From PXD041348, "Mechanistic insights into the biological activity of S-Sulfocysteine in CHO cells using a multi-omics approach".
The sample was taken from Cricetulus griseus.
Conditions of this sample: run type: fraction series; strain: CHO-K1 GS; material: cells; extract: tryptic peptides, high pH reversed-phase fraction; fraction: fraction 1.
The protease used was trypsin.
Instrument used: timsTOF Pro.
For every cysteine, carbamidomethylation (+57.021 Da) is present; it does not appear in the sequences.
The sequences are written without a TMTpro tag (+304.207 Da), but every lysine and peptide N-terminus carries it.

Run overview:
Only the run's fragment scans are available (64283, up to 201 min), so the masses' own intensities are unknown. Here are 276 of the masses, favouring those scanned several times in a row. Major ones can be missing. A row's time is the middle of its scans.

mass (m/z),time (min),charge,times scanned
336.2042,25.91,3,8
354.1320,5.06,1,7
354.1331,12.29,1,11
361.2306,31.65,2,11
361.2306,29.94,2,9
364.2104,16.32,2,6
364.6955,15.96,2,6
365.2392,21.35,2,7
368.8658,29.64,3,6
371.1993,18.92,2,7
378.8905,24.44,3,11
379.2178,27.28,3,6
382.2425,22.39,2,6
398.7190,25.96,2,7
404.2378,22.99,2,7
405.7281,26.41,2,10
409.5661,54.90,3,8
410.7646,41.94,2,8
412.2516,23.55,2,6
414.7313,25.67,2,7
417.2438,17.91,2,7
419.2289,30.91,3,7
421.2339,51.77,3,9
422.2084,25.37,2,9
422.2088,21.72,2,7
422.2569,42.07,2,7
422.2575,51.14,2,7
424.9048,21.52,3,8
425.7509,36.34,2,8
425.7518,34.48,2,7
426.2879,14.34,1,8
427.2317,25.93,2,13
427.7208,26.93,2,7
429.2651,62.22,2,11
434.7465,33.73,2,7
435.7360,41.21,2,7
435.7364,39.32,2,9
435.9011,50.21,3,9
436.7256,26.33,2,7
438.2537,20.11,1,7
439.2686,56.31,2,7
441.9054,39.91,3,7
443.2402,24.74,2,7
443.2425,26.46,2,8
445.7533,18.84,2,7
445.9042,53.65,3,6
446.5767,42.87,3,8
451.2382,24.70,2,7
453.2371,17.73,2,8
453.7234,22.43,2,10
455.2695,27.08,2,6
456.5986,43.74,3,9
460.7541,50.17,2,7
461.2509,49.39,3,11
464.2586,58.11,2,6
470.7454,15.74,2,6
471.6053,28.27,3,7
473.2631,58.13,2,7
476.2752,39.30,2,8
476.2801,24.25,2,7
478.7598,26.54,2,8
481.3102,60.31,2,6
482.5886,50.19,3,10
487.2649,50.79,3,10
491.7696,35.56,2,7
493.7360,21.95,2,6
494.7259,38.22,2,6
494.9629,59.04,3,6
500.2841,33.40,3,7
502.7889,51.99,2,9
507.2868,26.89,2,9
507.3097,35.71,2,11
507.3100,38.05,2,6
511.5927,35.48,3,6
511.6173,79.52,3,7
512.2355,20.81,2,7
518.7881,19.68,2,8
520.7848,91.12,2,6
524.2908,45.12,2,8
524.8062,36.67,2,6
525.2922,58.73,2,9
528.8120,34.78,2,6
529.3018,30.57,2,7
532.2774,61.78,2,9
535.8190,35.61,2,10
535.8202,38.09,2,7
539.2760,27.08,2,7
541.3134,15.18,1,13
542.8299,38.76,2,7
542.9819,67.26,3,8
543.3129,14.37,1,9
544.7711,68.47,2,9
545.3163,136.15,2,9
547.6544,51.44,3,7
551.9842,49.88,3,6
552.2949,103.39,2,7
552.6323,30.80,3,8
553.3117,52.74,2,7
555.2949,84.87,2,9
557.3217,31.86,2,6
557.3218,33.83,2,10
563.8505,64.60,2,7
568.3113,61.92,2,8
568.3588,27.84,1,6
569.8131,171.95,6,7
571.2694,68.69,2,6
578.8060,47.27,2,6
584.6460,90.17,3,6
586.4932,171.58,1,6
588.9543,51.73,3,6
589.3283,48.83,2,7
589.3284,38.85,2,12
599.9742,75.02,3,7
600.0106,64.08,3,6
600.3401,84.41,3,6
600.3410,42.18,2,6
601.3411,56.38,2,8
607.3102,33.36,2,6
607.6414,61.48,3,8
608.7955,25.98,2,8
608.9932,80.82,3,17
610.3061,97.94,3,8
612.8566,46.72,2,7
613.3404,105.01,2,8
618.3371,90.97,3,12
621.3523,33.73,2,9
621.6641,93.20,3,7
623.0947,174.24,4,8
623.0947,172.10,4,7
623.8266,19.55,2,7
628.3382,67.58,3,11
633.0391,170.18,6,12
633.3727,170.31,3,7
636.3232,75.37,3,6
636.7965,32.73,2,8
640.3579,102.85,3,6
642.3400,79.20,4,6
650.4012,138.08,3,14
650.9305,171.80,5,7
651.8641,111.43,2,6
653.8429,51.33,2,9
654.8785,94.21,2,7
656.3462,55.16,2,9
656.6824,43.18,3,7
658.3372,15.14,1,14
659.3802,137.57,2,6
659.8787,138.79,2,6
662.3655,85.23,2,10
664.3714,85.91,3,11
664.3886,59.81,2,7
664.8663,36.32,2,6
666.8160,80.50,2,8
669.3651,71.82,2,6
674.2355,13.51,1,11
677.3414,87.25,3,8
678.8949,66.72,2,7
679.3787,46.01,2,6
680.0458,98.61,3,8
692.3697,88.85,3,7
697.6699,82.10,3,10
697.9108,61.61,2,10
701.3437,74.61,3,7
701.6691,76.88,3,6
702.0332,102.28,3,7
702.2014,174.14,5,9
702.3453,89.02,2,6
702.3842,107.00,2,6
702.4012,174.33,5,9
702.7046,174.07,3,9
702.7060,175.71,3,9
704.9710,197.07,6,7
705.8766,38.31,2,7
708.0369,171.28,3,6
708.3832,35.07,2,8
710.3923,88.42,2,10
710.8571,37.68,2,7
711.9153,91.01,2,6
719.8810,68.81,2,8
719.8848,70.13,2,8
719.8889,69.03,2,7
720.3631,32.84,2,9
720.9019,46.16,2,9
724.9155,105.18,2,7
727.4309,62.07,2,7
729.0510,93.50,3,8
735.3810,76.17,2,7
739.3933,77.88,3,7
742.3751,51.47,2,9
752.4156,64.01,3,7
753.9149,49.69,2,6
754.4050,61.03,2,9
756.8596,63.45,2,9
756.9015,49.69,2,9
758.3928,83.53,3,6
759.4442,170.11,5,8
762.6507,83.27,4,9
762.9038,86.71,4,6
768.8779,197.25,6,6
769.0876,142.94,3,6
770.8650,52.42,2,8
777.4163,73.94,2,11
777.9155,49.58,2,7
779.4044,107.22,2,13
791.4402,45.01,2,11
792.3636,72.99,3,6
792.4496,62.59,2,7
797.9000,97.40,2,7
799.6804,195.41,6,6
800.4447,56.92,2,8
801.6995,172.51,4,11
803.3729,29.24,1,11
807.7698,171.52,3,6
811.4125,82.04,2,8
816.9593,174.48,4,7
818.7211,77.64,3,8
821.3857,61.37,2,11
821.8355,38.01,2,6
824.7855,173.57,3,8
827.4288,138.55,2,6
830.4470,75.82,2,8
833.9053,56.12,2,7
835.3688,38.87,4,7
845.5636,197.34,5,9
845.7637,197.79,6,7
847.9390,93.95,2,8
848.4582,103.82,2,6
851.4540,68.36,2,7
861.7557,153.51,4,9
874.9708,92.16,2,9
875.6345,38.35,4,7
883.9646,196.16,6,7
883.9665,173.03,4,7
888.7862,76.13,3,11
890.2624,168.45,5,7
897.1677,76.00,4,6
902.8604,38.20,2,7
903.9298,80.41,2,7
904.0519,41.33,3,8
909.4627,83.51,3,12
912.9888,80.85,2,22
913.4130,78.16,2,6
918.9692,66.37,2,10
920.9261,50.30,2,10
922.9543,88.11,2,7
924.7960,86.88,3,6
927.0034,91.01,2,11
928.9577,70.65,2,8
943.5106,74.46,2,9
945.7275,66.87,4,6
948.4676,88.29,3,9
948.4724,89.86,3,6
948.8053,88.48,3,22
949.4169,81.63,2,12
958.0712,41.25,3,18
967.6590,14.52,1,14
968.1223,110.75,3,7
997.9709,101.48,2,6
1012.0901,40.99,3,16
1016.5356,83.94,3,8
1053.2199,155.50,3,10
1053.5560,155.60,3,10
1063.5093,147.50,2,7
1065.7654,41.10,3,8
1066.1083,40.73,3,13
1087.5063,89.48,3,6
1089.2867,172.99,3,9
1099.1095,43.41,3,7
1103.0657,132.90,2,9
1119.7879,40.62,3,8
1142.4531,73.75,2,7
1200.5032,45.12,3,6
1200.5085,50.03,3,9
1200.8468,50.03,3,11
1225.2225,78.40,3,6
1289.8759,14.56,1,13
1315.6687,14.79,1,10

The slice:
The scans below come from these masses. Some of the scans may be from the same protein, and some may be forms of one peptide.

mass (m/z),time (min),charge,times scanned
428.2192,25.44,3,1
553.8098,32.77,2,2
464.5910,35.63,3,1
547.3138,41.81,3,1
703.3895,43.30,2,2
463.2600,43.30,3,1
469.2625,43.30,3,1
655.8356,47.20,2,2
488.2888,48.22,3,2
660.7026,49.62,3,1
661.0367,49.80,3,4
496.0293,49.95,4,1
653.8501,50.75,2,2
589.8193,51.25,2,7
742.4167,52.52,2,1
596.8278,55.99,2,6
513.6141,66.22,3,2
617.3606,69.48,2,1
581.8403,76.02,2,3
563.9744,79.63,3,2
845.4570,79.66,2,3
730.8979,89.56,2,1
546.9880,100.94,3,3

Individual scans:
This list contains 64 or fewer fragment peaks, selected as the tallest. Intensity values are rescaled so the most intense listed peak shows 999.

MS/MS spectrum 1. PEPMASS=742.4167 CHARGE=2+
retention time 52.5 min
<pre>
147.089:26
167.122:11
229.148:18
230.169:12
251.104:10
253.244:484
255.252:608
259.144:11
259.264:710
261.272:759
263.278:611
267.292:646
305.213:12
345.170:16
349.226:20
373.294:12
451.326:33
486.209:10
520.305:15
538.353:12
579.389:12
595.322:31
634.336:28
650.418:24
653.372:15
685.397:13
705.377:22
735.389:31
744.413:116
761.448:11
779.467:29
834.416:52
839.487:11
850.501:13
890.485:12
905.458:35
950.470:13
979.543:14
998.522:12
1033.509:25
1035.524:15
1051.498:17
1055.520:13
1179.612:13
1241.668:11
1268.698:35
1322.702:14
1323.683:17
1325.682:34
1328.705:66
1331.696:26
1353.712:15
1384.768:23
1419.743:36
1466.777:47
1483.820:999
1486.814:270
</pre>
Fragment assignments: y1 +K 451.326, y2 +Q 579.389, y3 +A 650.418, y4 +E 779.467, y5 +A 850.501, y6 +E 979.543, b3 +AEE 634.336, b4 +A 705.377, b5 +E 834.416, b6 +A 905.458, b7 +Q 1033.509, y4-H2O 761.448
Suggested sequence: AEEAEAQK
Match probability: 90%
Close rivals: n/a

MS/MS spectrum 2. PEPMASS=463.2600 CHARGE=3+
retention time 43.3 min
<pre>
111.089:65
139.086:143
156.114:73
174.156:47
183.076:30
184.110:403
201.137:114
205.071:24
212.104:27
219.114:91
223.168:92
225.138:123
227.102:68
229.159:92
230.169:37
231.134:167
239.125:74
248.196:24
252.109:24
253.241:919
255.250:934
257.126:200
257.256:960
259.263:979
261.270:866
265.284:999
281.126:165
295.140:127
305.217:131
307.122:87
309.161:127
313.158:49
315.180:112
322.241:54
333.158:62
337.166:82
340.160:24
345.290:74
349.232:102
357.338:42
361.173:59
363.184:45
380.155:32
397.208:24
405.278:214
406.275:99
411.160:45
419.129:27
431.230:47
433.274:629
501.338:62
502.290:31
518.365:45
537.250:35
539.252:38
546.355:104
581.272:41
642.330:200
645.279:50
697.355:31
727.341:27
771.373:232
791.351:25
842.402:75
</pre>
Fragment assignments: -
Suggested sequence: not identified

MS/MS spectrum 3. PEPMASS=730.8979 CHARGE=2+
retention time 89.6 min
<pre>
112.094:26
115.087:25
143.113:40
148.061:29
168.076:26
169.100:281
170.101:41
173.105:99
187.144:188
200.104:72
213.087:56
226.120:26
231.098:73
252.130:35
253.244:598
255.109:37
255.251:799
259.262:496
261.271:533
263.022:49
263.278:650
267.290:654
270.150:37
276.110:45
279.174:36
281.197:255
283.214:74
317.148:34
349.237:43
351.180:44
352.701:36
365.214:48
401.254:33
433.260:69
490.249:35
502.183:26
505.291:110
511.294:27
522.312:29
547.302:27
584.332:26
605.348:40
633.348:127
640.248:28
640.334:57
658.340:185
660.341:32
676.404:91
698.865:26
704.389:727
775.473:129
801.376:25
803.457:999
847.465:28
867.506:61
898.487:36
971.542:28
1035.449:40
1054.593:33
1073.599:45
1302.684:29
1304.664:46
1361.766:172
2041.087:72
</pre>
Fragment assignments: y1 +E 148.061, y4 +TLQ 490.249, y6 +PA 658.340, b2 +EA 505.291, b3 +Q 633.348, b4 +A 704.389, b5 +V 803.457, b7 +PA 971.542, y6-H2O 640.334, b8-H2O 1054.593, a3 605.348
Suggested sequence: EAQAVPATLQE
Match probability: 98%
Close rivals: n/a

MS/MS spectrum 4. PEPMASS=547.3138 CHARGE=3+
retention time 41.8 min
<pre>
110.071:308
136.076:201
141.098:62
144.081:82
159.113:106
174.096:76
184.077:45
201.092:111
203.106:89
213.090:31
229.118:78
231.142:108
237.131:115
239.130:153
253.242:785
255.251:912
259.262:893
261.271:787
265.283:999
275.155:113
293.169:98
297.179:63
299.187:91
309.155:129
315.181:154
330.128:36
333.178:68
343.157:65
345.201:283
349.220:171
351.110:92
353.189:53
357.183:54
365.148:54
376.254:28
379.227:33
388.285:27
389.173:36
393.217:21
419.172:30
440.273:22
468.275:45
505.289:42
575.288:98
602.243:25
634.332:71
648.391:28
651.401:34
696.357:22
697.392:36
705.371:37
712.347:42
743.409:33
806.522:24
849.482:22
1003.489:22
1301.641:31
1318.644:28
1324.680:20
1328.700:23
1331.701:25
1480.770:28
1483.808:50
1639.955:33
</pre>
Compared with scan 1, this peptide measures about 156.10 Da heavier. Shared peaks include that scan's b3 and b4. Moved by the same mass: scan 1's y3 to 806.522 (y4 here).
Fragment assignments: y4 806.522, y5++ +E 468.275, b1 +A 376.254, b2 +E 505.289, b3 +E 634.332, b4 +A 705.371
Suggested sequence: AEEAEAQKR
Match probability: 90%
Close rivals: n/a

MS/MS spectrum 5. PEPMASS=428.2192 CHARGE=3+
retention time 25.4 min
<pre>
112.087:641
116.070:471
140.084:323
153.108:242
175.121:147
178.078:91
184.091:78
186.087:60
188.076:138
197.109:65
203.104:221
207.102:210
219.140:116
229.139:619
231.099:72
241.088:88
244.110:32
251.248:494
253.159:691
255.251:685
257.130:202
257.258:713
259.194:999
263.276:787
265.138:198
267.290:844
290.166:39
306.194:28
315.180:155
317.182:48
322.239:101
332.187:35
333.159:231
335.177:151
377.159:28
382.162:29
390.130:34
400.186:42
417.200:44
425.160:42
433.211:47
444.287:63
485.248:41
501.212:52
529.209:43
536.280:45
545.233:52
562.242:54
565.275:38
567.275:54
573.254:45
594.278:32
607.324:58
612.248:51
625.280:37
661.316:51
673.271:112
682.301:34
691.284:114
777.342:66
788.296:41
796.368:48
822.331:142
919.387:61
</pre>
Fragment assignments: y1 +R 175.121, y3 +EE 433.211, y4 +E 562.242, y5 +E 691.284, y6 +M 822.331, y5-H2O 673.271, immonium R-NH3 112.087
Suggested sequence: RMEEEER
Match probability: 70%
Close rivals: n/a

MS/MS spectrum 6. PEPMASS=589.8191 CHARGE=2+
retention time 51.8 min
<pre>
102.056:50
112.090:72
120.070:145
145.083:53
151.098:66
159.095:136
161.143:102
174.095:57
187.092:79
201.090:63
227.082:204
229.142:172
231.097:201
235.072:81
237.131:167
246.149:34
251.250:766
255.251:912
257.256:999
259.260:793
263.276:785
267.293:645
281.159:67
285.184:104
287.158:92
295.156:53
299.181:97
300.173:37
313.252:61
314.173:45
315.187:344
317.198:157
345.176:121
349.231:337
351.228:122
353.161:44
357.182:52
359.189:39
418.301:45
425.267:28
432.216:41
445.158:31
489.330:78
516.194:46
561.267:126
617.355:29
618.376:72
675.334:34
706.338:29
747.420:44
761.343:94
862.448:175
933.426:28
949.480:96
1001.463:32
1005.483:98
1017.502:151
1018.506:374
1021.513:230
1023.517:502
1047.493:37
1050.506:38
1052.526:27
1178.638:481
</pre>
Fragment assignments: y3 +AAR 317.198, y4 +D 432.216, y5 +E 561.267, y7 +AE 761.343, b1 +L 418.301, b2 +A 489.330, b3 +E 618.376, b4 +E 747.420, b5 +D 862.448, y3-H2O 299.181, precursor 1178.638, immonium E 102.056
Suggested sequence: LAEEDAAR
Match probability: 60%
Close rivals: n/a

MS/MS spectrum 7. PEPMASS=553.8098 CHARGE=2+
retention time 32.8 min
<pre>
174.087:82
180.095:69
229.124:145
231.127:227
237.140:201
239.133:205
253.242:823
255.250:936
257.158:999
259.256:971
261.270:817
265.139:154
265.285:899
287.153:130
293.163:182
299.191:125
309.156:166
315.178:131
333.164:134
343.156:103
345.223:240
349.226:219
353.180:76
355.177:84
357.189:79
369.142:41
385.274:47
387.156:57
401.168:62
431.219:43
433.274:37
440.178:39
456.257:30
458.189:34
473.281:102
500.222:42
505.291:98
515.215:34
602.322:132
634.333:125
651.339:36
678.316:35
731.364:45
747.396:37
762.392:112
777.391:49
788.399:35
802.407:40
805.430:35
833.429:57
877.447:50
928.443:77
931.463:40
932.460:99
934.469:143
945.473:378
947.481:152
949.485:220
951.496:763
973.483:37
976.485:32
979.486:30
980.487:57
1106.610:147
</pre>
Fragment assignments: y3 +AVR 345.223, y4 +Q 473.281, y5 +E 602.322, y6 +E 731.364, b2 +AE 505.291, b3 +E 634.333, b4 +Q 762.392, b5 +A 833.429, y2-NH3 257.158, y4-NH3 456.257, a5 805.430, precursor 1106.610
Suggested sequence: AEEQAVR
Match probability: 98%
Close rivals: n/a

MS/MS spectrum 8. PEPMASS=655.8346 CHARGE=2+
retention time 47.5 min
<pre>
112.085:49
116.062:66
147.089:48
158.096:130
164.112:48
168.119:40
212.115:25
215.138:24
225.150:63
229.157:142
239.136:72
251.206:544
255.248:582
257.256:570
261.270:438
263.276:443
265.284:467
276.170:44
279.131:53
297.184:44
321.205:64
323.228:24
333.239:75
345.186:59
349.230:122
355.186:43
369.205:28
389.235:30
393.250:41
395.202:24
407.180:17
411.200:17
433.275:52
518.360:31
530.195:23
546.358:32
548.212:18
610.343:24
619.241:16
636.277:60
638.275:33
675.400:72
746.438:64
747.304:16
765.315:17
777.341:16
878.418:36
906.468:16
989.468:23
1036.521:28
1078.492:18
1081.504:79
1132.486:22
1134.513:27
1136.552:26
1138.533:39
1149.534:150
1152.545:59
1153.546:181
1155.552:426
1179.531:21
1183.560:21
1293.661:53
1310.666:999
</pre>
Fragment assignments: y2 +TR 276.170, y5 +ACE 636.277, y6 +E 765.315, y7 +L 878.418, b1 +Q 433.275, b2 +L 546.358, b3 +E 675.400, b4 +A 746.438, b5 +C 906.468, b7 +ET 1136.552, y4-NH3 548.212, y6-H2O 747.304, a2 518.360, precursor 1310.666
Suggested sequence: QLEACETR
Match probability: 90%
Close rivals: n/a

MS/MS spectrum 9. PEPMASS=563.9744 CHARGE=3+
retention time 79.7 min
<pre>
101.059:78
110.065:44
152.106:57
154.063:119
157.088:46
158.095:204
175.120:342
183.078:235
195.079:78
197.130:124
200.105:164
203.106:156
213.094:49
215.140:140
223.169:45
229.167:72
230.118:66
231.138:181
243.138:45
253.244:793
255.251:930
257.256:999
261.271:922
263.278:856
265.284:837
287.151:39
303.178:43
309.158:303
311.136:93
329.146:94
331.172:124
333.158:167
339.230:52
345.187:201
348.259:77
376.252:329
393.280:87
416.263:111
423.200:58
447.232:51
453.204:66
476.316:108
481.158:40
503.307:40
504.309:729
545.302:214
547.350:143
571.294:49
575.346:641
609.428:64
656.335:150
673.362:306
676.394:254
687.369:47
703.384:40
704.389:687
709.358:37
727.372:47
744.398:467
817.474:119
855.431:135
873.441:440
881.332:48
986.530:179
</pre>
Fragment assignments: y1 +R 175.120, y2 +Q 303.178, y3 +L 416.263, y4 +E 545.302, y5 +Q 673.362, y6 +A 744.398, y7 +E 873.441, y8 +L 986.530, b1 +A 376.252, b2 +Q 504.309, b3 +A 575.346, b4 +E 704.389, b5 +L 817.474, y1-NH3 158.095, y5-NH3 656.335, y6-NH3 727.372, y7-H2O 855.431, b4-NH3 687.369, a1 348.259, a2 476.316, a3 547.350, a4 676.394, internal-QAE-H2O 311.136, internal-QAE 329.146
Suggested sequence: AQAELEAQELQR
Match probability: 99%
Close rivals: n/a

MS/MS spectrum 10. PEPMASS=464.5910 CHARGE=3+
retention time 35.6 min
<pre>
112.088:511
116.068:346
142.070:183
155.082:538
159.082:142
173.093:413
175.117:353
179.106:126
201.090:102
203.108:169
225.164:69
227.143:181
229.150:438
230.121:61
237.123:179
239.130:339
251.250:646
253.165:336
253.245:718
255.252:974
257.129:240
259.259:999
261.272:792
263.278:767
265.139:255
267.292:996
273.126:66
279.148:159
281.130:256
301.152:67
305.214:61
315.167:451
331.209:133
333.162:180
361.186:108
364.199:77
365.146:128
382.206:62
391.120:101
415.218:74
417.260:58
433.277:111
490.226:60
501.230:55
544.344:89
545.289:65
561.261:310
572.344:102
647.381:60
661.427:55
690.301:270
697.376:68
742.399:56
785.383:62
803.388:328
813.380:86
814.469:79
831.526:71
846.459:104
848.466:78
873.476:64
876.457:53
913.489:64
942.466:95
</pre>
Fragment assignments: y1 +R 175.117, y3 +AD 361.186, y4 +E 490.226, y5 +A 561.261, y5++ 281.130, y6 +E 690.301, y7 +L 803.388, b1 +Q 433.277, y7-H2O 785.383, y8-NH3 942.466, b2-NH3 572.344, b4-NH3 814.469, immonium R-NH3 112.088, intact tag 305.214
Suggested sequence: QRLEAEADR
Match probability: 90%
Close rivals: n/a

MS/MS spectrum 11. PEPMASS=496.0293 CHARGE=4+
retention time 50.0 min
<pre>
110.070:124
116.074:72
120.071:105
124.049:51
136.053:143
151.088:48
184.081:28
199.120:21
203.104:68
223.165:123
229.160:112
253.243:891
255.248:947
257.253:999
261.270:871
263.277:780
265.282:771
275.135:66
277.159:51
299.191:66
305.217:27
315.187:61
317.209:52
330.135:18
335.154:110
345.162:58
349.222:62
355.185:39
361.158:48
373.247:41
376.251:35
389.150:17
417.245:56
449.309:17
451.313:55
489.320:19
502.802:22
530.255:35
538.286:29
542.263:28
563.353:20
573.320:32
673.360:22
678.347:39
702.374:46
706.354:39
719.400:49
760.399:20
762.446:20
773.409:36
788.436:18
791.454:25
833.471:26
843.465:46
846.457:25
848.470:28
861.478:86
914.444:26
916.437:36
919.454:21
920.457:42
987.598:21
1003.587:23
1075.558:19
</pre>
Fragment assignments: y1 +K 451.313, b3 +REE 719.400, b5 +AA 861.478, b7 +VD 1075.558, b7++ 538.286, b2-NH3 573.320, b3-NH3 702.374, b4-NH3 773.409, b5-H2O 843.465, a5 833.471
Suggested sequence: REEAAVDAQQQK
Match probability: 90%
Close rivals: n/a

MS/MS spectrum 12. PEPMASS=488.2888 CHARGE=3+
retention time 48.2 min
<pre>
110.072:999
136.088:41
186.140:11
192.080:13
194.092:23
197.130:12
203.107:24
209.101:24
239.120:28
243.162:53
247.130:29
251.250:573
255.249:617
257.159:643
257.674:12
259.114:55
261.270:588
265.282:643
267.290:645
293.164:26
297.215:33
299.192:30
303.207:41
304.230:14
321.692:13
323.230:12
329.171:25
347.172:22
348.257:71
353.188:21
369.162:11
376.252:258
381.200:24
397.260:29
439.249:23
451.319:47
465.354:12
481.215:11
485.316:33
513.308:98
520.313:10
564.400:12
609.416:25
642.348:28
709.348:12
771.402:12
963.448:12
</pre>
Fragment assignments: y1 +K 451.319, y2 +L 564.400, b1 +A 376.252, b2 +H 513.308, b2++ 257.159, b3 +E 642.348, b4 +E 771.402, a1 348.257, a2 485.316, immonium H 110.072
Suggested sequence: AHEEQLK
Match probability: 99%
Close rivals: n/a

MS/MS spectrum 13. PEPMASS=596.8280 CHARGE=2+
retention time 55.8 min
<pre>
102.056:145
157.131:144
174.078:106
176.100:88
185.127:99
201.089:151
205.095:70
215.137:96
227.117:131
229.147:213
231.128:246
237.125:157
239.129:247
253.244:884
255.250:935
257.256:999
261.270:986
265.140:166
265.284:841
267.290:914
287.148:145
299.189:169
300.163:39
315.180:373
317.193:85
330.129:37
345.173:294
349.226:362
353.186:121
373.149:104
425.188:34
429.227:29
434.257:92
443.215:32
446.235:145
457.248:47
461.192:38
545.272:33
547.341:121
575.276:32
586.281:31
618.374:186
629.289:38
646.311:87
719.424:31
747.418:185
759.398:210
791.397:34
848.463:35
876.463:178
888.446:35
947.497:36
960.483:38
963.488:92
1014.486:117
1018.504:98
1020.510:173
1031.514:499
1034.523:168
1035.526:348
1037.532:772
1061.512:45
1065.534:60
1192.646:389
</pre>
Fragment assignments: y3 +AAR 317.193, y4 +E 446.235, y5 +E 575.276, y6 +A 646.311, y7 +L 759.398, b1 +E 434.257, b2 +L 547.341, b3 +A 618.374, b4 +E 747.418, b5 +E 876.463, b6 +A 947.497, y3-NH3 300.163, y6-NH3 629.289, a4 719.424, a5 848.463, precursor 1192.646, immonium E 102.056
Suggested sequence: ELAEEAAR
Match probability: 90%
Close rivals: n/a

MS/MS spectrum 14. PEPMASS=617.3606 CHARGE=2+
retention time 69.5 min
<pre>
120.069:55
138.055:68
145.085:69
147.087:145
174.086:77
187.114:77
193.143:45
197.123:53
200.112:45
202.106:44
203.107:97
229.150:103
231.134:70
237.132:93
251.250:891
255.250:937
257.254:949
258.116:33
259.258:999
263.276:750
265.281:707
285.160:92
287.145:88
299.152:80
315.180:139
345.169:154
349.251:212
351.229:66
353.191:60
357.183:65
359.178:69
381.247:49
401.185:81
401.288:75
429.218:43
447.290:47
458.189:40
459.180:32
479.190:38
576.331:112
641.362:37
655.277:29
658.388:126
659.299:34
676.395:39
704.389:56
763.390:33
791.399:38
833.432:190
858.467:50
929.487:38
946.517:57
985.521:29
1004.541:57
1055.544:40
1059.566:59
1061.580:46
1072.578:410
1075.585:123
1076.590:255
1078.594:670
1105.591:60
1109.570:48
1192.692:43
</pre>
Fragment assignments: y3 +LIR 401.288, y5 +QE 658.388, y7 +AE 858.467, b2 +AA 447.290, b3 +E 576.331, b4 +Q 704.389, b5 +E 833.432, b6 +L 946.517, y5-NH3 641.362, b6-NH3 929.487, a4 676.395
Suggested sequence: AAEQELIR
Match probability: 80%
Close rivals: n/a

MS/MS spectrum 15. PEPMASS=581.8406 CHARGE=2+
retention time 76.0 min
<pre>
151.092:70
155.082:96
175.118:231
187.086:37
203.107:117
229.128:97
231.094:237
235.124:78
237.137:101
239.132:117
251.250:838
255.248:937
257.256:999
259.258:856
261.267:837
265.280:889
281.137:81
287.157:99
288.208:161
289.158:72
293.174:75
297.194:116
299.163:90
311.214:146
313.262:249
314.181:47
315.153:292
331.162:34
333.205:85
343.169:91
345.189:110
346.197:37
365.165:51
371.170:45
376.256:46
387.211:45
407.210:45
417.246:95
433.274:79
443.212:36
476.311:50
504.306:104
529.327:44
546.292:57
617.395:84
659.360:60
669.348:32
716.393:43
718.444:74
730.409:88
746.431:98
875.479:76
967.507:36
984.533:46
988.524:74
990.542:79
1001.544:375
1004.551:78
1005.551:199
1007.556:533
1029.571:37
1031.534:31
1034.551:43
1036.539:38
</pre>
Fragment assignments: y1 +R 175.118, y2 +L 288.208, y3 +E 417.246, y4 +E 546.292, y5 +L 659.360, y6 +A 730.409, b1 +Q 433.274, b2 +A 504.306, b3 +L 617.395, b4 +E 746.431, b5 +E 875.479, a2 476.311, a4 718.444
Suggested sequence: QALEELR
Match probability: 90%
Close rivals: n/a

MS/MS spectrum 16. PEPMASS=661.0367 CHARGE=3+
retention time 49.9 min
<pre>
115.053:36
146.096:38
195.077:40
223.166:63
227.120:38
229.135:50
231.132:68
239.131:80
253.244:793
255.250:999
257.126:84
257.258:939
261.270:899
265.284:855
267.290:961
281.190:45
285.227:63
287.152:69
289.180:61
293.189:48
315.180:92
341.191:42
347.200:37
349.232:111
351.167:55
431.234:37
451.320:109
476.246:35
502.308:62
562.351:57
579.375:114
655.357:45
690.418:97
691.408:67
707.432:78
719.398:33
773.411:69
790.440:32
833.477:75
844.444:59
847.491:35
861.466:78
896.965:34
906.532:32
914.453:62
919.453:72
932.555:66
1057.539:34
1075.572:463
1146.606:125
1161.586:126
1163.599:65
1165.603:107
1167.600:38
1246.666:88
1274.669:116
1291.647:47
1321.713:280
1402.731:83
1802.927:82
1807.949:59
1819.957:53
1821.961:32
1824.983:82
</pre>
The same neutral mass as scan 11, at another charge and at about the same time. Shared peaks include that scan's b3, b5, b7 and y1.
Fragment assignments: y1 +K 451.320, y2 +Q 579.375, y3 +Q 707.432, y5 +AQ 906.532, b3 +REE 719.398, b4 +A 790.440, b5 +A 861.466, b5++ 431.234, b7 +VD 1075.572, b8 +A 1146.606, b9 +Q 1274.669, b10 +Q 1402.731, y2-NH3 562.351, y3-NH3 690.418, b4-NH3 773.411, b5-NH3 844.444, b7-H2O 1057.539, a3 691.408, a5 833.477, a9 1246.666, precursor-NH3+++ 655.357
Suggested sequence: REEAAVDAQQQK
Match probability: 99%
Close rivals: n/a

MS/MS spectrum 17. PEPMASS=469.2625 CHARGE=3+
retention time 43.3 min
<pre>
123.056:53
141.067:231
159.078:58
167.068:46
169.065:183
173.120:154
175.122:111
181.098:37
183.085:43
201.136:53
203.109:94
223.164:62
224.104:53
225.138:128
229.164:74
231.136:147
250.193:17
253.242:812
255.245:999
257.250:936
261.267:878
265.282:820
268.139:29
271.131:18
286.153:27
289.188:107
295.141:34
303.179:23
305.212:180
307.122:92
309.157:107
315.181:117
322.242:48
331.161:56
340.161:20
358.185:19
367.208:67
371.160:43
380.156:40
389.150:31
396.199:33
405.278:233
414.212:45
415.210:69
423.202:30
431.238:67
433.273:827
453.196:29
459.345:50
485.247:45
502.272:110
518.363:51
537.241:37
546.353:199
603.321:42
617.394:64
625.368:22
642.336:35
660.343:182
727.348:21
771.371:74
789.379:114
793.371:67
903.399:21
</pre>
Fragment assignments: y1 +R 175.122, y2 +Q 303.179, y3 +Q 431.238, y4 +A 502.272, y5 +T 603.321, y6 +G 660.343, y7 +E 789.379, b1 +Q 433.273, b2 +L 546.353, b3 +A 617.394, y2-NH3 286.153, y3-NH3 414.212, y4-NH3 485.247, y6-H2O 642.336, y7-H2O 771.371, a1 405.278, a2 518.363, intact tag 305.212
Suggested sequence: QLAEGTAQQR
Match probability: 99%
Close rivals: n/a

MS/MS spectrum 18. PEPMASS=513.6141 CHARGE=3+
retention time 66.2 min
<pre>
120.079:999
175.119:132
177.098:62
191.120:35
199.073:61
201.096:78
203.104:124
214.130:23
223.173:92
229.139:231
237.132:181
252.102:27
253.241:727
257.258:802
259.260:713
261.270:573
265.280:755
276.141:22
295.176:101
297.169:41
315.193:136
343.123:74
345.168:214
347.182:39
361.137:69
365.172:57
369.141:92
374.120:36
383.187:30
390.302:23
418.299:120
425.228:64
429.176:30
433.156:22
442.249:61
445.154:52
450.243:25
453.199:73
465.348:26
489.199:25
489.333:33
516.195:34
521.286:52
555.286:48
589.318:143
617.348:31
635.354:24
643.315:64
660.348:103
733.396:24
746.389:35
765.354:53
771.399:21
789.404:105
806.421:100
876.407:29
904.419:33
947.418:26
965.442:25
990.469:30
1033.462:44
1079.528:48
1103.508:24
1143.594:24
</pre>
Fragment assignments: y1 +R 175.119, y6 806.421, b1 +L 418.299, b2 +A 489.333, b4 +ED 733.396, y3-NH3 442.249, y4-NH3 589.318, y5-NH3 660.348, y6-NH3 789.404, y7-NH3 904.419, y8-NH3 1033.462, y9-H2O 1103.508, a1 390.302, internal-EDE 374.120, internal-AEDE 445.154, immonium F 120.079
Suggested sequence: LAEDEAFQRR
Match probability: 55%
Close rivals: n/a

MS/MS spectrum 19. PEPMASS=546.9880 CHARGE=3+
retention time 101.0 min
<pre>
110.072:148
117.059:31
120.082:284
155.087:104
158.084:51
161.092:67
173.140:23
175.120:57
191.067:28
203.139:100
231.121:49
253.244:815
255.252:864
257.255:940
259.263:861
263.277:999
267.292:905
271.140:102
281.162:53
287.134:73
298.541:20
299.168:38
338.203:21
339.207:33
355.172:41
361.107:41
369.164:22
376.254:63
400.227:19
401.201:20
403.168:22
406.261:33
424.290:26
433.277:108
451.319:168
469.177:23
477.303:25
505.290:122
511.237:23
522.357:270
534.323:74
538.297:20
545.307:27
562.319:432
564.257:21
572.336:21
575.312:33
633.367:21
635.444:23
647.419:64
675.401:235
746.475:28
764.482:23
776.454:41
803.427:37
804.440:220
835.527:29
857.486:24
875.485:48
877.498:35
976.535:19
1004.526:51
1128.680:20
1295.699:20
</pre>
Fragment assignments: y1 +K 451.319, y2 +A 522.357, y3 +L 635.444, y4 +E 764.482, y5 +A 835.527, b1 +Q 433.277, b2 +E 562.319, b3 +L 675.401, b4 +E 804.440, b5 +A 875.485, b6 +E 1004.526, y4-H2O 746.475, a2 534.323, a4 776.454, a6 976.535
Suggested sequence: QELEAELAK
Match probability: 99%
Close rivals: n/a

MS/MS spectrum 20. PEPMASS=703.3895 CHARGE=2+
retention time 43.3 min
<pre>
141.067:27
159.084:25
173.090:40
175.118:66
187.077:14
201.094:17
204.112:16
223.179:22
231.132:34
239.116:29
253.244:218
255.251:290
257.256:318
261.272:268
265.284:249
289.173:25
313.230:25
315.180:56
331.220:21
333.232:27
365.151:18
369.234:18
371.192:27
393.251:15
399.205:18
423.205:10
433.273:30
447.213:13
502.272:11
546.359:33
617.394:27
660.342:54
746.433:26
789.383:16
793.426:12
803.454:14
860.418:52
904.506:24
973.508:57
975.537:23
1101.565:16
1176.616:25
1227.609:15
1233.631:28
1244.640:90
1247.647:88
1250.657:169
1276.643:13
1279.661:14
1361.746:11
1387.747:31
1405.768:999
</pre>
Same neutral mass as scan 17, in a different charge state and at about the same time. Recurring here: that scan's b1, b2, b3, y1, y4, y6 and y7.
Fragment assignments: y1 +R 175.118, y4 +AQQ 502.272, y6 +GT 660.342, y7 +E 789.383, y8 +A 860.418, y9 +L 973.508, b1 +Q 433.273, b2 +L 546.359, b3 +A 617.394, b4 +E 746.433, b5 +G 803.454, b6 +T 904.506, b7 +A 975.537, precursor 1405.768
Suggested sequence: QLAEGTAQQR
Match probability: 90%
Close rivals: n/a

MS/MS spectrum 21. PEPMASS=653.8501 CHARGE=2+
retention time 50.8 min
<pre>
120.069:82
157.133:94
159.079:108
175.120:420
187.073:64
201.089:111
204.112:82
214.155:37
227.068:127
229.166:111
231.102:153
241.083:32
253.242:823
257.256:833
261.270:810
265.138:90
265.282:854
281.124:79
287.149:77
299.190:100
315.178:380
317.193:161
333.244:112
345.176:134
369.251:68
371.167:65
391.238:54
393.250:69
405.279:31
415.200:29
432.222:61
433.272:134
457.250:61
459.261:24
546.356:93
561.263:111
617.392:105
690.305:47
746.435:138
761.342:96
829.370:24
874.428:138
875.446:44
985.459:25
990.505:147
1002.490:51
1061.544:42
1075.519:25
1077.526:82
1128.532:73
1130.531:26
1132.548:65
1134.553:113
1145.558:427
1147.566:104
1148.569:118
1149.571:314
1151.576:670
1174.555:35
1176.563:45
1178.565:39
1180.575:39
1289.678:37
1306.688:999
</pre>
Fragment assignments: y1 +R 175.120, y3 +AA 317.193, y4 +D 432.222, y5 +E 561.263, y6 +E 690.305, y7 +A 761.342, y8 +L 874.428, b1 +Q 433.272, b2 +L 546.356, b3 +A 617.392, b4 +E 746.435, b6 +ED 990.505, b7 +A 1061.544, a1 405.279, precursor 1306.688
Suggested sequence: QLAEEDAAR
Match probability: 99%
Close rivals: n/a

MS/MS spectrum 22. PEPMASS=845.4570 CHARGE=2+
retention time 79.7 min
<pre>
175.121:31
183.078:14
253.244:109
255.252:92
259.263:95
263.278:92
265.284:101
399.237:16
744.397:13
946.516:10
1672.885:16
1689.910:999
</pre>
Fragment assignments: y1 +R 175.121, y6 744.397, b6 946.516, y3-NH3 399.237, precursor 1689.910
Suggested sequence: AQAELEAQELQR
Match probability: 60%
Close rivals: n/a

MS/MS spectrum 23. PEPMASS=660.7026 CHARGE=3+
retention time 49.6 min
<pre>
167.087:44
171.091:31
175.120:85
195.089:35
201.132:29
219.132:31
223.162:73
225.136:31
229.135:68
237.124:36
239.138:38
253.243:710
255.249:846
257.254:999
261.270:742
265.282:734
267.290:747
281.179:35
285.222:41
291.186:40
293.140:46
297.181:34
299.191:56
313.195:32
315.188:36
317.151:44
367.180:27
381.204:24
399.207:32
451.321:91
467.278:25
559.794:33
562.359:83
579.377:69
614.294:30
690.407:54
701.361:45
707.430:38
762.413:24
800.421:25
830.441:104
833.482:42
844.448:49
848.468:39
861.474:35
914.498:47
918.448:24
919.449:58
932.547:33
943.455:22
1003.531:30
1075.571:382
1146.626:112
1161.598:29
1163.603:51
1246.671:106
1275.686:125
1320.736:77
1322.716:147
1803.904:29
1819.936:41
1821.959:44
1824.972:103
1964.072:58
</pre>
Fragment assignments: y1 +K 451.321, y2 +Q 579.377, y3 +Q 707.430, b5 861.474, b10++ 701.361, y3-NH3 690.407, y6-NH3 1003.531, b5-NH3 844.448, a2 562.359, a5 833.482
Suggested sequence: REEAAVNAQQQK
Match probability: 90%
Close rivals: n/a

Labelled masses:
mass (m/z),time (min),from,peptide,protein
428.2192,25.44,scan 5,RMEEEER (uncertain),"PLEC, if the peptide is right"
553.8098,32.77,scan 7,AEEQAVR,PLEC
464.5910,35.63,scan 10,QRLEAEADR,PLEC
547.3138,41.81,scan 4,AEEAEAQKR,PLEC
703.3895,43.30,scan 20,QLAEGTAQQR,PLEC
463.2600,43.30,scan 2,unknown,-
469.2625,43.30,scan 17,QLAEGTAQQR,PLEC
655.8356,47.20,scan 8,QLEACETR,PLEC
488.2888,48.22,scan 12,AHEEQLK,PLEC
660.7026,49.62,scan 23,REEAAVNAQQQK,PLEC
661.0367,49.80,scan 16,REEAAVDAQQQK,PLEC (or a close relative)
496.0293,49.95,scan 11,REEAAVDAQQQK,PLEC (or a close relative)
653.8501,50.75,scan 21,QLAEEDAAR,PLEC
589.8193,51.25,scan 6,LAEEDAAR (uncertain),"PLEC, if the peptide is right"
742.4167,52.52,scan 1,AEEAEAQK,PLEC
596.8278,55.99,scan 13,ELAEEAAR,PLEC
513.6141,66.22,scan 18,LAEDEAFQRR (uncertain),"PLEC, if the peptide is right"
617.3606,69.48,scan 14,AAEQELIR (uncertain),"PLEC, if the peptide is right"
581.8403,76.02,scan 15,QALEELR,PLEC
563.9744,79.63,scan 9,AQAELEAQELQR,PLEC
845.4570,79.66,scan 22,AQAELEAQELQR (uncertain),"PLEC, if the peptide is right"
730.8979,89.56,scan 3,EAQAVPATLQE,PLEC
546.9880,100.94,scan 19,QELEAELAK,PLEC

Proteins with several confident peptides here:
- Scans 1, 3, 4, 7, 8, 9, 10, 11, 12, 13, 15, 16, 17, 19, 20, 21 and 23: 15 peptides of Plectin (PLEC, Q9JI55). These scans cover residues 921-928, 1033-1050, 1310-1321, 1330-1341, 1408-1416, 1462-1468, 1605-1611, 1625-1634, 1677-1685, 1713-1721, 1724-1731 and 1744-1752 of its 4473 residues. 1 of the peptides could also come from a close relative. Scans 5, 6, 14, 18 and 22 may belong here too.